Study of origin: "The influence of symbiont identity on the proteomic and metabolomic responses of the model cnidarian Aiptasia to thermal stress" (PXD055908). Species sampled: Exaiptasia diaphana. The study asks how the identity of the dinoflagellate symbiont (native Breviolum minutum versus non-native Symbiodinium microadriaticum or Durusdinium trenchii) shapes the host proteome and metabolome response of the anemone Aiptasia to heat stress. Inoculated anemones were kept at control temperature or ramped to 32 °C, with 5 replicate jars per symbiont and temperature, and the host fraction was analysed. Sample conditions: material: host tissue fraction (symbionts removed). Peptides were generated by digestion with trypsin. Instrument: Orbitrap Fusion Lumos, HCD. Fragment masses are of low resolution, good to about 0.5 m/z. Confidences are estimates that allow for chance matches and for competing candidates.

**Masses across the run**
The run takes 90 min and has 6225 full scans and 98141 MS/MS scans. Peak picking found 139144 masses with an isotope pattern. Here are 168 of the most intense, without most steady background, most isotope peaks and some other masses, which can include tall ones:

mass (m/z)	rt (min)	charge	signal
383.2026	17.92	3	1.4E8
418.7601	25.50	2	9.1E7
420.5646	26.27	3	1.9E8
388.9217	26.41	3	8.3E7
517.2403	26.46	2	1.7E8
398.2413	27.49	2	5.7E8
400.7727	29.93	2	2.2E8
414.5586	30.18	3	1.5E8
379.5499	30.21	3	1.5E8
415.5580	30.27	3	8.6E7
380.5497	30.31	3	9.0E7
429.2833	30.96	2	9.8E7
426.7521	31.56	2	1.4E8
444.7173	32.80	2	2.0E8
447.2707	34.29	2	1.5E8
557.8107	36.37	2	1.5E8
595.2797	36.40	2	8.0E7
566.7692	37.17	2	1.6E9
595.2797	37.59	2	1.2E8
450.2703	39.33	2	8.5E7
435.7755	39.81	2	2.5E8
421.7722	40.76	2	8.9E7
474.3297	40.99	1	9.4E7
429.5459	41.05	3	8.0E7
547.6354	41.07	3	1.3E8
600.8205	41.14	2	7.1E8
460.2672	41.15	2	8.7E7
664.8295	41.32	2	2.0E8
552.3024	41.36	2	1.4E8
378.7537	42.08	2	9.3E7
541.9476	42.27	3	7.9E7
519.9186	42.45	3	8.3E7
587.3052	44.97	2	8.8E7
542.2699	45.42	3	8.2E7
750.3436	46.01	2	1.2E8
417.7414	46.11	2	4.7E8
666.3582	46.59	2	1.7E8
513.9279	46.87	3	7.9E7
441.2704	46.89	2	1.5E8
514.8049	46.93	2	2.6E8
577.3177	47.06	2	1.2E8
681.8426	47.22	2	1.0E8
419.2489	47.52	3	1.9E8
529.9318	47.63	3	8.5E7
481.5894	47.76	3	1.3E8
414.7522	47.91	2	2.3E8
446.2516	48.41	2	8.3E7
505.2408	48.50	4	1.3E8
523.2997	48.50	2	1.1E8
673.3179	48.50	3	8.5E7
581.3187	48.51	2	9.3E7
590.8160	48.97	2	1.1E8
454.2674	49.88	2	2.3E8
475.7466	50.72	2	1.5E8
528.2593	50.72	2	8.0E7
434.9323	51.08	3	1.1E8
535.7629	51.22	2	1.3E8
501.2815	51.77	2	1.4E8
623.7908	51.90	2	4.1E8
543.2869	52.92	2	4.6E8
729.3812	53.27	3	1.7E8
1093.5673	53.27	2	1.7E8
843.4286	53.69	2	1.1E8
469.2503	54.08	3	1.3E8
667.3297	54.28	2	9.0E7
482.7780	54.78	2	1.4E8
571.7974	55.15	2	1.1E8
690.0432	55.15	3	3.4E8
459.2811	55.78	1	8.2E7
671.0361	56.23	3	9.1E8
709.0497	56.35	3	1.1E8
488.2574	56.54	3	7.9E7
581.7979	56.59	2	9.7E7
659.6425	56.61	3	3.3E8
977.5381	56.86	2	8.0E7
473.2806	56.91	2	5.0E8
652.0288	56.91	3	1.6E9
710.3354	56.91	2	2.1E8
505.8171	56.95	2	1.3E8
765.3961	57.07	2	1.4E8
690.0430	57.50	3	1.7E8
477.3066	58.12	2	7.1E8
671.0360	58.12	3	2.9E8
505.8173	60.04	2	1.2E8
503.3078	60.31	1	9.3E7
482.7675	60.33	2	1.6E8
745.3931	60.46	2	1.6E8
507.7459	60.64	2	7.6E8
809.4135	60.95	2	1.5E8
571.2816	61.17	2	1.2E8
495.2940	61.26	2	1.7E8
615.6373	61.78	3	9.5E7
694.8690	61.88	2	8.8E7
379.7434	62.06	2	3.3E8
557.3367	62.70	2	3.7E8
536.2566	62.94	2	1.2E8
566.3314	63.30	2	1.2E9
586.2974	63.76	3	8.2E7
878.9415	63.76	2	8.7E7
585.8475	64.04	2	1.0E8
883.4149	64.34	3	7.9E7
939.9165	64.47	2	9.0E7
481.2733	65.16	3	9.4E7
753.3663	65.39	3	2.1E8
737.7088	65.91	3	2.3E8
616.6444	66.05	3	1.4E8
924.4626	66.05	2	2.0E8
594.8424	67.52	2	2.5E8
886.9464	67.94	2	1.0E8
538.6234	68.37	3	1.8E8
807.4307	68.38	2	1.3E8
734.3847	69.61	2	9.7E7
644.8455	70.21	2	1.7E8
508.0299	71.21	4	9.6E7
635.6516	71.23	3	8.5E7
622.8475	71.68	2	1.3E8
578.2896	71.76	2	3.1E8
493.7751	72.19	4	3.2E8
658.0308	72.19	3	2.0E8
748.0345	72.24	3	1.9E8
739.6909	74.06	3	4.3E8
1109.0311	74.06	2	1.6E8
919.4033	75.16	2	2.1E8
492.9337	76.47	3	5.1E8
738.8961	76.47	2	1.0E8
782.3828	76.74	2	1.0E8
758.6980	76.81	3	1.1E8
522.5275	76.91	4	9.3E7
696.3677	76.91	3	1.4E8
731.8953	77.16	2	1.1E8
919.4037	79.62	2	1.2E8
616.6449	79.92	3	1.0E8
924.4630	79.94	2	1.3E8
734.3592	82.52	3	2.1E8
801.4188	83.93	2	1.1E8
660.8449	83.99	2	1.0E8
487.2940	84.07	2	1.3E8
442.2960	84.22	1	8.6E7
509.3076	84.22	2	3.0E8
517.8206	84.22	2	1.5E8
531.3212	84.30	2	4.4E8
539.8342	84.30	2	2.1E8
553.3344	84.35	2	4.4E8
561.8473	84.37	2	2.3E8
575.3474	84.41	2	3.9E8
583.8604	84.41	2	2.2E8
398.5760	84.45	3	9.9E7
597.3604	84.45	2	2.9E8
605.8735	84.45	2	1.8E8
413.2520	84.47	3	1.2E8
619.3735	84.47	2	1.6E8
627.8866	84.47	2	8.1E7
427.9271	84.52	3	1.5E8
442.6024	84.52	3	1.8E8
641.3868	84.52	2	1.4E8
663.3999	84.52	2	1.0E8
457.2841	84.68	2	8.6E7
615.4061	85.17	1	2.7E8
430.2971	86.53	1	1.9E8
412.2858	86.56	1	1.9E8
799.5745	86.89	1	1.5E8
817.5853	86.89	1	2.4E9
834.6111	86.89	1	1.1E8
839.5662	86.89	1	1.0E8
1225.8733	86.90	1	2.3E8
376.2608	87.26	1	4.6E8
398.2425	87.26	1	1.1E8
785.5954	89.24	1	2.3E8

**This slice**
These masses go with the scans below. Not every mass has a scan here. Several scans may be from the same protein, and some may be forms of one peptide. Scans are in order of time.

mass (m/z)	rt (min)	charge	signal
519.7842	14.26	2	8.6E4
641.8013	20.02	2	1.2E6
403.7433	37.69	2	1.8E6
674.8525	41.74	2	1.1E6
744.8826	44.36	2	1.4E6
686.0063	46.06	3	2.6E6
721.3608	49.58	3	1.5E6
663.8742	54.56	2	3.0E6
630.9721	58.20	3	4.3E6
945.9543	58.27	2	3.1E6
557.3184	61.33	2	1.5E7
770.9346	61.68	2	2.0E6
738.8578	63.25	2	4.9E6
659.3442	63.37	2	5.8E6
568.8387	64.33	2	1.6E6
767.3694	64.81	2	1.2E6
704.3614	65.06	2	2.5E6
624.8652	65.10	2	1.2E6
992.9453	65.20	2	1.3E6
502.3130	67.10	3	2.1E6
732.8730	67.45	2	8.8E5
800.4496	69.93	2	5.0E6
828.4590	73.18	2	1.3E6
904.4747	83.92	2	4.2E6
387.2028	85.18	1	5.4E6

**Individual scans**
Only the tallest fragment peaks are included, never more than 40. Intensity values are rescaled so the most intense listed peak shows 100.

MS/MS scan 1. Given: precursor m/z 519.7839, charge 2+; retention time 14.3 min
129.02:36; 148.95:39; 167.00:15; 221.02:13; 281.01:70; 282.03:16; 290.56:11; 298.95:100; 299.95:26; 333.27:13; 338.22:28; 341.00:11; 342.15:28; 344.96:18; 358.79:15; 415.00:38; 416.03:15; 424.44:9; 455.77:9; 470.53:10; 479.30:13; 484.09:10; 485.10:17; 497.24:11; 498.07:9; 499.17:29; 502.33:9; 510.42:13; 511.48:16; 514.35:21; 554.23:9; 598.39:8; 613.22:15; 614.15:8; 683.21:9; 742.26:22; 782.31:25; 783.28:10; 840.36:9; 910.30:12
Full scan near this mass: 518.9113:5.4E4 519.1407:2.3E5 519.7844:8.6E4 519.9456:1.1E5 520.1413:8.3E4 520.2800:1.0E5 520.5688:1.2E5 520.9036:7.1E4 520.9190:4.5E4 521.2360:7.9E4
Sequence: KKLDTDYR - 0.95
Ion assignments: 338.22 -> y2 | 342.15 -> a3 | 782.31 -> y6 | 485.10 -> b4 | 910.30 -> y7 | 783.28 -> y6 13C | 683.21 -> b6-H2O | 554.23 -> y4 | 455.77 -> y7++

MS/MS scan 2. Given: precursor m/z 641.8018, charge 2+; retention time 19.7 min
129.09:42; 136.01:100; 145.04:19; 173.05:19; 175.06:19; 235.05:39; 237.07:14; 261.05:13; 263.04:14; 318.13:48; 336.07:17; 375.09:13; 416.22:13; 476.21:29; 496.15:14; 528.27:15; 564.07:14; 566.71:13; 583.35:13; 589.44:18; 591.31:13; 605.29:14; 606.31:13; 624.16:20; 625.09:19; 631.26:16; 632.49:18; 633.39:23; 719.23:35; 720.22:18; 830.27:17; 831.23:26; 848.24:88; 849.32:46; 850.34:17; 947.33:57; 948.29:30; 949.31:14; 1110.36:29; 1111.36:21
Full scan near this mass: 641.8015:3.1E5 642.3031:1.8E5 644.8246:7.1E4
Sequence: ATYVENETNNK - 0.99
Ion assignments: 136.01 -> imm(Y) | 848.24 -> y7 | 947.33 -> y8 | 318.13 -> b3-H2O | 849.32 -> y7 13C | 129.09 -> y1-H2O | 719.23 -> y6 | 948.29 -> y8 13C | 476.21 -> y4 | 1110.36 -> y9 | 831.23 -> y7-NH3 | 1111.36 -> y9 13C | 173.05 -> b2 | 145.04 -> a2 | 720.22 -> y6 13C | 336.07 -> b3 | 830.27 -> y7-H2O | 605.29 -> y5 | 564.07 -> b5 | 261.05 -> y2 | 375.09 -> y3

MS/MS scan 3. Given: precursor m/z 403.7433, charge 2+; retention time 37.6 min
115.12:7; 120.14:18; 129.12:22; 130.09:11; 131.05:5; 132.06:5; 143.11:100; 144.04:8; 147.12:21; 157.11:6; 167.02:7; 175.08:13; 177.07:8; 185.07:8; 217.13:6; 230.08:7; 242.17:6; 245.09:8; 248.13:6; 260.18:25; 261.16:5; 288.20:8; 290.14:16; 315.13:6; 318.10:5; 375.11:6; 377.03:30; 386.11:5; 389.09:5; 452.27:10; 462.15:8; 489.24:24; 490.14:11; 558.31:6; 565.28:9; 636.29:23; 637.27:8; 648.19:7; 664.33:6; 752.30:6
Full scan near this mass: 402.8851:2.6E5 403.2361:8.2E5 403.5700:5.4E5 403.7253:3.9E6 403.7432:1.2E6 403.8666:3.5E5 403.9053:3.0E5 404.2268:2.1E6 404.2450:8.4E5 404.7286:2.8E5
Sequence: AAVIGFTK - 0.98
Ion assignments: 143.11 -> b2 | 129.12 -> y1-H2O | 147.12 -> y1 | 120.14 -> imm(F) | 452.27 -> y4 | 565.28 -> y5 | 115.12 -> a2 | 230.08 -> y2-H2O | 248.13 -> y2 | 242.17 -> b3 | 664.33 -> y6

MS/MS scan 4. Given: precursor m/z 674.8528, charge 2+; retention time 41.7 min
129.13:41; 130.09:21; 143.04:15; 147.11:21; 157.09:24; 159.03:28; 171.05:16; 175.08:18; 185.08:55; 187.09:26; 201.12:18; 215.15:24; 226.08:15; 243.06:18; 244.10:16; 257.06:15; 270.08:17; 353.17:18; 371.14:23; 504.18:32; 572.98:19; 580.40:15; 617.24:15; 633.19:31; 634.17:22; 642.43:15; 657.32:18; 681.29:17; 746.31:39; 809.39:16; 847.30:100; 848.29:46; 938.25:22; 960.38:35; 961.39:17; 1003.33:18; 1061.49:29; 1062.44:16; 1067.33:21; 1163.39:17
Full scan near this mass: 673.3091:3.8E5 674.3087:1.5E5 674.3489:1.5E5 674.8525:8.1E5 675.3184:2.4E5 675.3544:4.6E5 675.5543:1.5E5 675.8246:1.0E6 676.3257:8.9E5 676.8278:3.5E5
Sequence: VSTTITLENAGDK - 0.99
Ion assignments: 847.30 -> y8 | 848.29 -> y8 13C | 129.13 -> y1-H2O | 746.31 -> y7 | 960.38 -> y9 | 504.18 -> y5 | 633.19 -> y6 | 1061.49 -> y10 | 159.03 -> a2 | 187.09 -> b2 | 371.14 -> b4-H2O | 147.11 -> y1 | 961.39 -> y9 13C | 270.08 -> b3-H2O | 1062.44 -> y10 13C

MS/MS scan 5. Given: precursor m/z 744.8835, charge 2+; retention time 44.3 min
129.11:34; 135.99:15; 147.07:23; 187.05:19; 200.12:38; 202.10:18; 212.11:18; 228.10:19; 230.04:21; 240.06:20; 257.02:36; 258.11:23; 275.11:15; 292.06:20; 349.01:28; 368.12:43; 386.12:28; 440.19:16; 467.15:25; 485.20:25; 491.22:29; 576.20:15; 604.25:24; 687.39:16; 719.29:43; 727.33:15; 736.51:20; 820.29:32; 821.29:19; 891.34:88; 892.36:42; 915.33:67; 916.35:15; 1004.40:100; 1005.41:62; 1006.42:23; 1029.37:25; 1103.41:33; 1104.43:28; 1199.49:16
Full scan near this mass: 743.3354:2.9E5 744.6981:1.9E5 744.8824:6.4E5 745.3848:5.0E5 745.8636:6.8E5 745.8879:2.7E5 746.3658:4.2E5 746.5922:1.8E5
Sequence: EGAQVIATDINTEK - 0.99
Ion assignments: 1004.40 -> y9 | 891.34 -> y8 | 1005.41 -> y9 13C | 719.29 -> y6 | 368.12 -> b4-H2O | 892.36 -> y8 13C | 129.11 -> y1-H2O | 1103.41 -> y10 | 820.29 -> y7 | 491.22 -> y4 | 1104.43 -> y10 13C | 386.12 -> b4 | 485.20 -> b5 | 467.15 -> b5-H2O | 604.25 -> y5 | 147.07 -> y1 | 230.04 -> a3 | 240.06 -> b3-H2O | 821.29 -> y7 13C | 187.05 -> b2

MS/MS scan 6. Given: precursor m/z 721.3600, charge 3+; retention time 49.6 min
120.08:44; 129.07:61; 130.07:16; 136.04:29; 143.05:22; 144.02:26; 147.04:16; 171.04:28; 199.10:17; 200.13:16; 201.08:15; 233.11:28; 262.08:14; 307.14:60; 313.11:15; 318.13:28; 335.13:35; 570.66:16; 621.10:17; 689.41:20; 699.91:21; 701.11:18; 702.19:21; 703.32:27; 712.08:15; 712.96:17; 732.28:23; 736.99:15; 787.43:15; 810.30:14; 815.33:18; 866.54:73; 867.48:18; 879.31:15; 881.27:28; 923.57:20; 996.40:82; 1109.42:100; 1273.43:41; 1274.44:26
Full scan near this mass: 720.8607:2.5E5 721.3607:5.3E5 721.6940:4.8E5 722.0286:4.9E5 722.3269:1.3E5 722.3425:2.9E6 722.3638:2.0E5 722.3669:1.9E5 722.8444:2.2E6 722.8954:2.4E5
Sequence: VAFISATAKPENDDEDAQLK - 0.90
Ion assignments: 996.40 -> y18++ | 866.54 -> y16++ | 129.07 -> y1-H2O | 120.08 -> imm(F) | 1273.43 -> y11 | 171.04 -> b2 | 318.13 -> b3 | 703.32 -> y6 | 1274.44 -> y11 13C | 143.05 -> a2 | 147.04 -> y1 | 787.43 -> y14++ | 879.31 -> b17-NH3++ or b17-H2O++ | 736.99 -> y13++

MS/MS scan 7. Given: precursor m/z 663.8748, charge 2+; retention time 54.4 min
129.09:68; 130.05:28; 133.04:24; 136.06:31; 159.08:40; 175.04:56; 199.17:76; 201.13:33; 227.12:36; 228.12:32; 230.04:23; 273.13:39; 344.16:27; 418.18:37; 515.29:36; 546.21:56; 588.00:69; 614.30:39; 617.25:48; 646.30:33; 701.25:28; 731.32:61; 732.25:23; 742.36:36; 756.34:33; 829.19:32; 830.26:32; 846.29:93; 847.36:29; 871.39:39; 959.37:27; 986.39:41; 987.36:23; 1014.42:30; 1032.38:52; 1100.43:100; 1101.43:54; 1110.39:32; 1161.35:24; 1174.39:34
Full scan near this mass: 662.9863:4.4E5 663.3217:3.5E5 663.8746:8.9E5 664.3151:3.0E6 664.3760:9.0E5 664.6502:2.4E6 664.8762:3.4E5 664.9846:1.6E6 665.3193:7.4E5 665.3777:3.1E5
Sequence: LLNDEQVQVLR - 0.99
Ion assignments: 1100.43 -> y9 | 199.17 -> a2 | 175.04 -> y1 | 1101.43 -> y9 13C | 986.39 -> y8 | 614.30 -> y5 | 871.39 -> y7 | 515.29 -> y4 | 227.12 -> b2 | 742.36 -> y6 | 987.36 -> y8 13C

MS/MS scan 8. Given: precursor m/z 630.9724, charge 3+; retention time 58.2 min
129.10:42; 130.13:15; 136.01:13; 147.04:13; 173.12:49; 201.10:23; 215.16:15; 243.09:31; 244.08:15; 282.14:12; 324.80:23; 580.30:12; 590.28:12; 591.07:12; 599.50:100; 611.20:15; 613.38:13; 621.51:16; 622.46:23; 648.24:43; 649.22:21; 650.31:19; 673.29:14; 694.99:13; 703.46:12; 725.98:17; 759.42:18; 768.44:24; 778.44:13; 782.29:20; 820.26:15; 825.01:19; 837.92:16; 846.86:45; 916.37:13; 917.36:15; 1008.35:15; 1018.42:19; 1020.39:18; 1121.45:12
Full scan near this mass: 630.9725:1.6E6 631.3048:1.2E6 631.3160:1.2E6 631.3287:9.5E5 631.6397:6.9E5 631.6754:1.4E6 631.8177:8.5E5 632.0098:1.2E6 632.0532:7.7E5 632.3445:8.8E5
Sequence: [Acetyl]-AELEEEKAETAPFQEK - 0.90
Ion assignments: 648.24 -> y5 | 129.10 -> y1-H2O | 243.09 -> b2 | 768.44 -> y13++ | 622.46 -> b11++ | 324.80 -> y5++ | 649.22 -> y5 13C | 825.01 -> y14++ | 759.42 -> y13-H2O++ | 1020.39 -> y9 | 215.16 -> a2 | 820.26 -> y7 | 613.38 -> b11-H2O++ | 147.04 -> y1 | 694.99 -> y12-H2O++

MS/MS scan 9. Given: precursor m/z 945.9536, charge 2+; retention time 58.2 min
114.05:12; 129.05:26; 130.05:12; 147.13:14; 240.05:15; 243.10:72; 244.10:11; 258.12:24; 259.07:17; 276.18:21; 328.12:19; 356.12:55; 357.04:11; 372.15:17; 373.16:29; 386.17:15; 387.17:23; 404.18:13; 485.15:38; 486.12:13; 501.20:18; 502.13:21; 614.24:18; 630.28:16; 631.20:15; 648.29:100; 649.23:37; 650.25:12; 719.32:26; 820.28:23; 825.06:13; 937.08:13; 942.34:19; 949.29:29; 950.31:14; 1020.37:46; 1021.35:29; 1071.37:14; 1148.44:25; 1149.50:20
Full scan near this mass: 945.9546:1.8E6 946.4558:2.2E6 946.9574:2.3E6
The same neutral mass as scan 8, in a different charge state and at about the same time. Recurring here: that scan's b2, y1, y5, y7, y9 and y14++.
Sequence: [Acetyl]-AELEEEKAETAPFQEK - 0.99
Ion assignments: 648.29 -> y5 | 243.10 -> b2 | 356.12 -> b3 | 1020.37 -> y9 | 485.15 -> b4 | 649.23 -> y5 13C | 949.29 -> y8 | 1021.35 -> y9 13C | 719.32 -> y6 | 129.05 -> y1-H2O | 1148.44 -> y10 | 258.12 -> y2-H2O | 387.17 -> y3-NH3 | 820.28 -> y7 | 276.18 -> y2 | 1149.50 -> y10 13C | 328.12 -> a3 | 942.34 -> b8 | 614.24 -> b5 | 630.28 -> y5-H2O or y11-H2O++ | 386.17 -> y3-H2O | 1071.37 -> b9 | 147.13 -> y1 | 950.31 -> y8 13C | 937.08 -> precursor-H2O++ | 825.06 -> y14++ | 486.12 -> b4 13C | 404.18 -> y3 | 114.05 -> b1 | 357.04 -> b3 13C

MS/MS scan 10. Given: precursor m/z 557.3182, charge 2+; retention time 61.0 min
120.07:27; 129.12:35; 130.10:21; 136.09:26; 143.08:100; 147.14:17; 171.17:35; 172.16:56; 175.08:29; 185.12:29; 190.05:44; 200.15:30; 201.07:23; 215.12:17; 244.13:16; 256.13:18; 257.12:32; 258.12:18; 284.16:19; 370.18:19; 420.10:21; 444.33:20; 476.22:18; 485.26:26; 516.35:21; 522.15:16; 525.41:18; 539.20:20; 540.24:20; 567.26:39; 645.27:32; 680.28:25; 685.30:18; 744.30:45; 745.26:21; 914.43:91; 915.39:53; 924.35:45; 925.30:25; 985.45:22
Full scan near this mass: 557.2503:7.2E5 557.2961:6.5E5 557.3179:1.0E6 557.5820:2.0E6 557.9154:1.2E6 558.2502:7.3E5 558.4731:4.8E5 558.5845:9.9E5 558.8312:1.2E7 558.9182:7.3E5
Sequence: [Carbamidomethyl]-AAGLVEEVLR - 0.80
Ion assignments: 914.43 -> y8 | 172.16 -> a2 | 915.39 -> y8 13C | 744.30 -> y6 | 129.12 -> b1 | 645.27 -> y5 | 257.12 -> b3 | 200.15 -> b2 | 175.08 -> y1 | 985.45 -> y9 | 745.26 -> y6 13C | 516.35 -> y4 | 370.18 -> b4

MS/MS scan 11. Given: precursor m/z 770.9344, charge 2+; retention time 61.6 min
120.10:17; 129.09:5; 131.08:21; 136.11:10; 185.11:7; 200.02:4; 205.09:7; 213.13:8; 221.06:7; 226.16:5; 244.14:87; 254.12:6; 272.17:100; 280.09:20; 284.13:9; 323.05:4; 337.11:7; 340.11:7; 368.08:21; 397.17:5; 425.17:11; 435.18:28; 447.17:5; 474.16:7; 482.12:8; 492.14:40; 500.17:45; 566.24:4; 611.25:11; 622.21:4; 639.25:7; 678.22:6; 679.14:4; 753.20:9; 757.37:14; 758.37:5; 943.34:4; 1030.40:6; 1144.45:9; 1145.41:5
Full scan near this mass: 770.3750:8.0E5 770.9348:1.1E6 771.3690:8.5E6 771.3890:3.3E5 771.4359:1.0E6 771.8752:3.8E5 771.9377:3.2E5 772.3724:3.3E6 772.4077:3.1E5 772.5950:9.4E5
Sequence: VLAINSSVPLEEAAK - 0.90
Ion assignments: 272.17 -> y3-NH3 | 757.37 -> y7 | 284.13 -> b3 | 1144.45 -> y11 | 213.13 -> b2 | 185.11 -> a2 | 1030.40 -> y10 | 129.09 -> y1-H2O | 758.37 -> y7 13C | 1145.41 -> y11 13C | 397.17 -> b4 | 200.02 -> y2-H2O | 943.34 -> y9

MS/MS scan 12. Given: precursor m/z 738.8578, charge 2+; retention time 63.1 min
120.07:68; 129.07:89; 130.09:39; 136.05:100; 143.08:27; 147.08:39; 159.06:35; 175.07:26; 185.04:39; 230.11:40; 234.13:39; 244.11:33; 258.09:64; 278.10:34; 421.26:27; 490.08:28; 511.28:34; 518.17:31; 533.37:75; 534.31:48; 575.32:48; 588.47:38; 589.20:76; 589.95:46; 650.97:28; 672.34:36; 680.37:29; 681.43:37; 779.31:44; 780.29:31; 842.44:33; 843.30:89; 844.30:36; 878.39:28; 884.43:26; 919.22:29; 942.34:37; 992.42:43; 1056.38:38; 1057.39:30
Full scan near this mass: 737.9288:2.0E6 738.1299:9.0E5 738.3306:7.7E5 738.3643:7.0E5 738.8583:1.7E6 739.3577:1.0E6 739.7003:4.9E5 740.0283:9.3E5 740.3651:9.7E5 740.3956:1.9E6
Sequence: SGLYNVYM[Oxidation]DAISK - 0.99
Ion assignments: 136.05 -> imm(Y) | 129.07 -> y1-H2O | 843.30 -> y7 | 533.37 -> y5 | 258.09 -> b3 | 779.31 -> b7-H2O | 230.11 -> a3 | 147.08 -> y1 | 234.13 -> y2 | 1056.38 -> y9 | 942.34 -> y8 | 844.30 -> y7 13C | 518.17 -> b5-NH3 | 1057.39 -> y9 13C | 680.37 -> y6 | 421.26 -> b4

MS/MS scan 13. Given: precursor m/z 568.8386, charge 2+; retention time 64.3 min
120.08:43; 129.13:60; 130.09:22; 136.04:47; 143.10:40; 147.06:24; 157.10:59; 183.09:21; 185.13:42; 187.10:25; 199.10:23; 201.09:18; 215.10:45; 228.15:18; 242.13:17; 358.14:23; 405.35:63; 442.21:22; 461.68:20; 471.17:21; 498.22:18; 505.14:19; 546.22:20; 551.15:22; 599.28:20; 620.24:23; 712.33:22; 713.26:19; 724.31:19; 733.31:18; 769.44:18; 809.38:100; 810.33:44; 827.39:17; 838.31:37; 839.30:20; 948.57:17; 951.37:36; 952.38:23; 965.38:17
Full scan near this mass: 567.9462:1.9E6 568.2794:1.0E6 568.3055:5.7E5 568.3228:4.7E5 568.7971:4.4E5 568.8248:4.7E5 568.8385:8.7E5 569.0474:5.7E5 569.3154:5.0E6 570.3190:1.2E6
Sequence: VDLPLQLGPGK - 0.99
Ion assignments: 809.38 -> y8 | 405.35 -> y8++ | 215.10 -> b2 | 810.33 -> y8 13C | 187.10 -> a2 or y2-NH3 | 147.06 -> y1 | 358.14 -> y4 | 712.33 -> y7 | 471.17 -> y5 | 461.68 -> y9++ | 599.28 -> y6

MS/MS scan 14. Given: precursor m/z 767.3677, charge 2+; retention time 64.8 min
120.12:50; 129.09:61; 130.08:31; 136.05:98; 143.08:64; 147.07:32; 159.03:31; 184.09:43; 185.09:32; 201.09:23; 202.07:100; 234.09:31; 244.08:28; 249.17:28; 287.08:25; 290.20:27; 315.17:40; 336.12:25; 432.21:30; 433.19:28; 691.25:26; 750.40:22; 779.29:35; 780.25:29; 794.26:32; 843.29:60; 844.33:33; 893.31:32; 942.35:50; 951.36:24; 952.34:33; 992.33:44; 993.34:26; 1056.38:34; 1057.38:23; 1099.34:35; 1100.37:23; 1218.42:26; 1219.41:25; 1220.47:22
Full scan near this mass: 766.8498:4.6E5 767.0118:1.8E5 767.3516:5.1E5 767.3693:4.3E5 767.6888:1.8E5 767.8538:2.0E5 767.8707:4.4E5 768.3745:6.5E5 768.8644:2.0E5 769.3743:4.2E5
Against scan 12, the neutral mass is about 57.02 Da heavier. Recurring here: that scan's y1, y2, y7, y8 and y9. Moved by the same mass: that scan's b3 to 315.17.
Sequence: [Carbamidomethyl]-SGLYNVYM[Oxidation]DAISK - 0.70
Ion assignments: 202.07 -> b2 | 136.05 -> imm(Y) | 129.09 -> y1-H2O | 843.29 -> y7 | 942.35 -> y8 | 184.09 -> b2-H2O | 315.17 -> b3 | 1056.38 -> y9 | 844.33 -> y7 13C | 147.07 -> y1 | 234.09 -> y2 | 691.25 -> b6 | 287.08 -> a3 | 1057.38 -> y9 13C

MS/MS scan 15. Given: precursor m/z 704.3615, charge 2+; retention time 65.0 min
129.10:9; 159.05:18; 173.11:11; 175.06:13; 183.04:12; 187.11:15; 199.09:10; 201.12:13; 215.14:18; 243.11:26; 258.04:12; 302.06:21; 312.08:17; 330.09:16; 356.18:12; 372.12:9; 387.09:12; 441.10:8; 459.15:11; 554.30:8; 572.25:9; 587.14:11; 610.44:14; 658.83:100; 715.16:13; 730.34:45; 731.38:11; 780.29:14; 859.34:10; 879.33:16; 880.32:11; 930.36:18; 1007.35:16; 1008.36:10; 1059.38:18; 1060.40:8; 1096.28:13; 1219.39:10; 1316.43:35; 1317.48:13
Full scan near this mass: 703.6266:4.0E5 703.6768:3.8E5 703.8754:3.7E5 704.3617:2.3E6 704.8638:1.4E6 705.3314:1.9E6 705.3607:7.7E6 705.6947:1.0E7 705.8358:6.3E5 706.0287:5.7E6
Sequence: SVDVQVEEVFTR - 0.99
Ion assignments: 302.06 -> b3 | 159.05 -> a2 | 1007.35 -> y8 | 879.33 -> y7 | 187.11 -> b2 | 780.29 -> y6 | 175.06 -> y1 | 258.04 -> y2-H2O | 880.32 -> y7 13C | 1008.36 -> y8 13C

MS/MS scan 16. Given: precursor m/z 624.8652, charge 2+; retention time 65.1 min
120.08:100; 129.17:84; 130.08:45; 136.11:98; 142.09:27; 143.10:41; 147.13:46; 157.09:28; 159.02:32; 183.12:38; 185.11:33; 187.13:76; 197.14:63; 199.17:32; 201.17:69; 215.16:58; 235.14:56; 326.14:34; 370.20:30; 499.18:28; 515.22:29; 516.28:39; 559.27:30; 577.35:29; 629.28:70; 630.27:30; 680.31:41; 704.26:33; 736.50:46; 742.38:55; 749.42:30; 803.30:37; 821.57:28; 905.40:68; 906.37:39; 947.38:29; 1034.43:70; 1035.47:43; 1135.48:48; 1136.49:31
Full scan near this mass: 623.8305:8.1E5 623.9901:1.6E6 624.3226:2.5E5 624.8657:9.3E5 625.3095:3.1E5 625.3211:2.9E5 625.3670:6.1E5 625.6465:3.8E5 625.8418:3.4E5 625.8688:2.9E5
Sequence: ITEYLLQQLK - 0.99
Ion assignments: 136.11 -> imm(Y) | 187.13 -> a2 | 629.28 -> y5 | 1034.43 -> y8 | 905.40 -> y7 | 215.16 -> b2 | 742.38 -> y6 | 1135.48 -> y9 | 147.13 -> y1 | 1035.47 -> y8 13C | 516.28 -> y4 | 906.37 -> y7 13C | 326.14 -> b3-H2O | 1136.49 -> y9 13C | 370.20 -> y3-H2O | 630.27 -> y5 13C | 559.27 -> y9-H2O++ | 499.18 -> y4-NH3

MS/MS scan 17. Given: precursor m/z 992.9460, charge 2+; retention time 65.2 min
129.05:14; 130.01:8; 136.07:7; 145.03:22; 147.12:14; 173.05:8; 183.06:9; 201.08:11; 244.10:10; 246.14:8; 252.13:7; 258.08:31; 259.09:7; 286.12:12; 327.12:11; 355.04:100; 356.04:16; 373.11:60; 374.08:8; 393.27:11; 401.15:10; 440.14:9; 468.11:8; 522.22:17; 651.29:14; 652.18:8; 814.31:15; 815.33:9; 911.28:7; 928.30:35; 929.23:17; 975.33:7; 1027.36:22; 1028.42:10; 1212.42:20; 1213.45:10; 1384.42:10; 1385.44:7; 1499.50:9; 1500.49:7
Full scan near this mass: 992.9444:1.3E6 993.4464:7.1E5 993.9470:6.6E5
Sequence: no reliable match

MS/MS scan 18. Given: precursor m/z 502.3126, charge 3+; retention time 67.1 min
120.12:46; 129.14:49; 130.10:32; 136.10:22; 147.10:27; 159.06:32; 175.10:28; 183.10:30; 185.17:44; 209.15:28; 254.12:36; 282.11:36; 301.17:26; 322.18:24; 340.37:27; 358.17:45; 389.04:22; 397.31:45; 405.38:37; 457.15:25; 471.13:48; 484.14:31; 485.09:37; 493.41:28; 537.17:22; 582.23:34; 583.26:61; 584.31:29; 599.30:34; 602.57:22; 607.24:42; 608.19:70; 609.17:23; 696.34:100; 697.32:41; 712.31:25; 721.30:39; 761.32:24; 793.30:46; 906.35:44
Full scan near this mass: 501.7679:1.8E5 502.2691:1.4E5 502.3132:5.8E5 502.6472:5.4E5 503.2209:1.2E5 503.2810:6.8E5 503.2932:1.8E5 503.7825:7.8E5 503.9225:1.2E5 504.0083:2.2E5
Compared with scan 13, this peptide measures about 368.25 Da heavier. The peaks in common include that scan's y1, y4, y5, y6, y7 and y8++. Shifted by that mass: that scan's b2 to 583.26 (b5 here).
Sequence: VLRVDLPLQLGPGK - 0.99
Ion assignments: 696.34 -> b6 | 583.26 -> b5 | 471.13 -> y5 | 793.30 -> b7 | 397.31 -> b7++ | 358.17 -> y4 | 906.35 -> b8 | 185.17 -> a2 or b3++ | 697.32 -> b6 13C | 405.38 -> y8++ | 599.30 -> y6 | 584.31 -> b5 13C | 147.10 -> y1 | 301.17 -> y3 | 712.31 -> y7 | 602.57 -> b11++

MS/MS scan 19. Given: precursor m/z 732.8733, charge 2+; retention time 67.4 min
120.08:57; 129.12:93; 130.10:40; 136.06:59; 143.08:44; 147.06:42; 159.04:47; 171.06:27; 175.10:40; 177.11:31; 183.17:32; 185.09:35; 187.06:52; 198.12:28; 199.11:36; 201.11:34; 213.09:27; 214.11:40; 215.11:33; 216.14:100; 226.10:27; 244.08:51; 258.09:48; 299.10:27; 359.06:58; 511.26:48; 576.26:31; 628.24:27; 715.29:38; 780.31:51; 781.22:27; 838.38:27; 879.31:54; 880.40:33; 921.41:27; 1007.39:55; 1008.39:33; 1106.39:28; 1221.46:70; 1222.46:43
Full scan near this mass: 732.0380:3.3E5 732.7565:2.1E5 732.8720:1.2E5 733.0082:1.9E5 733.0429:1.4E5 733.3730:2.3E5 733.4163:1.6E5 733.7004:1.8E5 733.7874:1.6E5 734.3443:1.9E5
Compared with scan 15, this peptide measures about 57.02 Da heavier. Shared peaks include that scan's y1, y6, y7 and y8. Shifted by that mass: scan 15's b2 to 244.08, b3 to 359.06.
Sequence: [Carbamidomethyl]-SVDVQVEEVFTR - 0.55; alternatively SVD[Carbamidomethyl]VQVEEVFTR - 0.05
Ion assignments (first sequence): 216.14 -> a2 | 1221.46 -> y10 | 359.06 -> b3 | 120.08 -> imm(F) | 1007.39 -> y8 | 879.31 -> y7 | 244.08 -> b2 | 780.31 -> y6 | 1222.46 -> y10 13C | 175.10 -> y1 | 880.40 -> y7 13C | 1008.39 -> y8 13C | 1106.39 -> y9 | 226.10 -> b2-H2O | 781.22 -> y6 13C

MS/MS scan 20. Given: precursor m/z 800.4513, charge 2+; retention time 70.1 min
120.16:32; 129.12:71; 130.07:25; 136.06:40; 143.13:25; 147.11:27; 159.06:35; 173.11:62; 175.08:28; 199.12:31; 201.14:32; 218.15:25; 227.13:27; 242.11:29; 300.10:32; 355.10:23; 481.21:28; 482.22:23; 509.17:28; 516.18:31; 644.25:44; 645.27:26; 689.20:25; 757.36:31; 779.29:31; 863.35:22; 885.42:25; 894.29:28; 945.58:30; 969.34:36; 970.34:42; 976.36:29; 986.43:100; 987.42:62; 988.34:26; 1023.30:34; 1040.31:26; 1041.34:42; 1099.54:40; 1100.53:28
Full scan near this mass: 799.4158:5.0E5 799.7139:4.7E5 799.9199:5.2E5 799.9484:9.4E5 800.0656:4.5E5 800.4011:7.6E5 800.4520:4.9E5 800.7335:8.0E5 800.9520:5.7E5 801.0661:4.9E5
Sequence: SIGNQITQLQNALAK with an M+1 precursor - 0.99
Ion assignments: 986.43 -> y9 | 987.42 -> y9 13C | 173.11 -> a2 | 644.25 -> y6 | 1099.54 -> y10 | 201.14 -> b2 | 516.18 -> y5 | 757.36 -> y7 | 1100.53 -> y10 13C | 147.11 -> y1 | 885.42 -> y8 | 218.15 -> y2 | 355.10 -> b4-NH3

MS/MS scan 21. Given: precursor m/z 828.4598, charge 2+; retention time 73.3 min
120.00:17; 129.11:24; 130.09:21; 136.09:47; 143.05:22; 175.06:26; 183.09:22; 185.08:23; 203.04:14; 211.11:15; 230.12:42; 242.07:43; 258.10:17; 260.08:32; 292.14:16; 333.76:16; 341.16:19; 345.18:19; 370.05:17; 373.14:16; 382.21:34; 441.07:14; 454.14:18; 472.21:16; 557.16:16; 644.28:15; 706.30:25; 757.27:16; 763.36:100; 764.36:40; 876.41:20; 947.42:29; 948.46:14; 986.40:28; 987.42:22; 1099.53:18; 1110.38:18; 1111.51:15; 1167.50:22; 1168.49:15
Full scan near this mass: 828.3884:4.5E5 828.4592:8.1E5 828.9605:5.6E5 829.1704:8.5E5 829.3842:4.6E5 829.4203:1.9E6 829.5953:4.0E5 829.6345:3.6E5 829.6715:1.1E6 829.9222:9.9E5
Sequence: KTELPASEPASTLRR - 0.80
Ion assignments: 230.12 -> b2 | 175.06 -> y1 | 341.16 -> b3-H2O | 454.14 -> b4-H2O | 472.21 -> b4

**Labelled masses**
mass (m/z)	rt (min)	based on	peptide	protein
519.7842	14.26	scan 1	KKLDTDYR	Dolichyl-diphosphooligosaccharide--protein glycosyltransferase subunit 1 (A0A913YBF1)
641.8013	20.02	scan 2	ATYVENETNNK	Dolichyl-diphosphooligosaccharide--protein glycosyltransferase subunit 1 (A0A913YBF1)
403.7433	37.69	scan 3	AAVIGFTK	Dehydrogenase/reductase SDR family member 6 (A0A913XAZ5)
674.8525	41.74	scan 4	VSTTITLENAGDK	Dolichyl-diphosphooligosaccharide--protein glycosyltransferase subunit 1 (A0A913YBF1)
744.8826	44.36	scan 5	EGAQVIATDINTEK	Dehydrogenase/reductase SDR family member 6 (A0A913XAZ5)
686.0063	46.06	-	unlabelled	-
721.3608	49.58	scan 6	VAFISATAKPENDDEDAQLK	Dolichyl-diphosphooligosaccharide--protein glycosyltransferase subunit 1 (A0A913YBF1)
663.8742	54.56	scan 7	LLNDEQVQVLR	Uncharacterized protein (A0A913X9U8)
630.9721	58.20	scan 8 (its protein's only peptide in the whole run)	[Acetyl]-AELEEEKAETAPFQEK	PA domain-containing protein (A0A913YR96) (rests on one peptide)
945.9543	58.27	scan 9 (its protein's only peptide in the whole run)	[Acetyl]-AELEEEKAETAPFQEK	PA domain-containing protein (A0A913YR96) (rests on one peptide)
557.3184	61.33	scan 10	[Carbamidomethyl]-AAGLVEEVLR (uncertain)	Dolichyl-diphosphooligosaccharide--protein glycosyltransferase subunit 1 (A0A913YBF1), if the peptide is right
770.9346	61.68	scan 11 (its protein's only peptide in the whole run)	VLAINSSVPLEEAAK	6-phosphogluconolactonase (A0A913XAI3) (rests on one peptide)
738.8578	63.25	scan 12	SGLYNVYM[Oxidation]DAISK	Dolichyl-diphosphooligosaccharide--protein glycosyltransferase subunit 1 (A0A913YBF1)
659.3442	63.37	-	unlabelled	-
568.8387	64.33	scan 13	VDLPLQLGPGK	Dolichyl-diphosphooligosaccharide--protein glycosyltransferase subunit 1 (A0A913YBF1)
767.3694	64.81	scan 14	[Carbamidomethyl]-SGLYNVYM[Oxidation]DAISK (uncertain)	Dolichyl-diphosphooligosaccharide--protein glycosyltransferase subunit 1 (A0A913YBF1), if the peptide is right
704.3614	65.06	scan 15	SVDVQVEEVFTR	Dolichyl-diphosphooligosaccharide--protein glycosyltransferase subunit 1 (A0A913YBF1)
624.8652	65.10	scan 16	ITEYLLQQLK	26S proteasome non-ATPase regulatory subunit 1 (A0A913WWI9)
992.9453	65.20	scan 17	unlabelled	-
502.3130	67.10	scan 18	VLRVDLPLQLGPGK	Dolichyl-diphosphooligosaccharide--protein glycosyltransferase subunit 1 (A0A913YBF1)
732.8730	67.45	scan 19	[Carbamidomethyl]-SVDVQVEEVFTR (uncertain)	Dolichyl-diphosphooligosaccharide--protein glycosyltransferase subunit 1 (A0A913YBF1), if the peptide is right
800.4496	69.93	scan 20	SIGNQITQLQNALAK with an M+1 precursor	Dolichyl-diphosphooligosaccharide--protein glycosyltransferase subunit 1 (A0A913YBF1)
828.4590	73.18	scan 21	KTELPASEPASTLRR (uncertain)	-
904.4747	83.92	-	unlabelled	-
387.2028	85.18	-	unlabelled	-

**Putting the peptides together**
- Scans 1, 2, 4, 6, 12, 13, 15, 18 and 20: 9 peptides of Dolichyl-diphosphooligosaccharide--protein glycosyltransferase subunit 1 (A0A913YBF1). These scans cover residues 48-60, 77-96, 110-135, 486-498, 513-535 and 576-586 of its 603 residues. Scans 10, 14 and 19 may belong here too.
- Scans 3 and 5: 2 peptides of Dehydrogenase/reductase SDR family member 6 (A0A913XAZ5). These scans cover residues 33-46 and 156-163 of its 251 residues.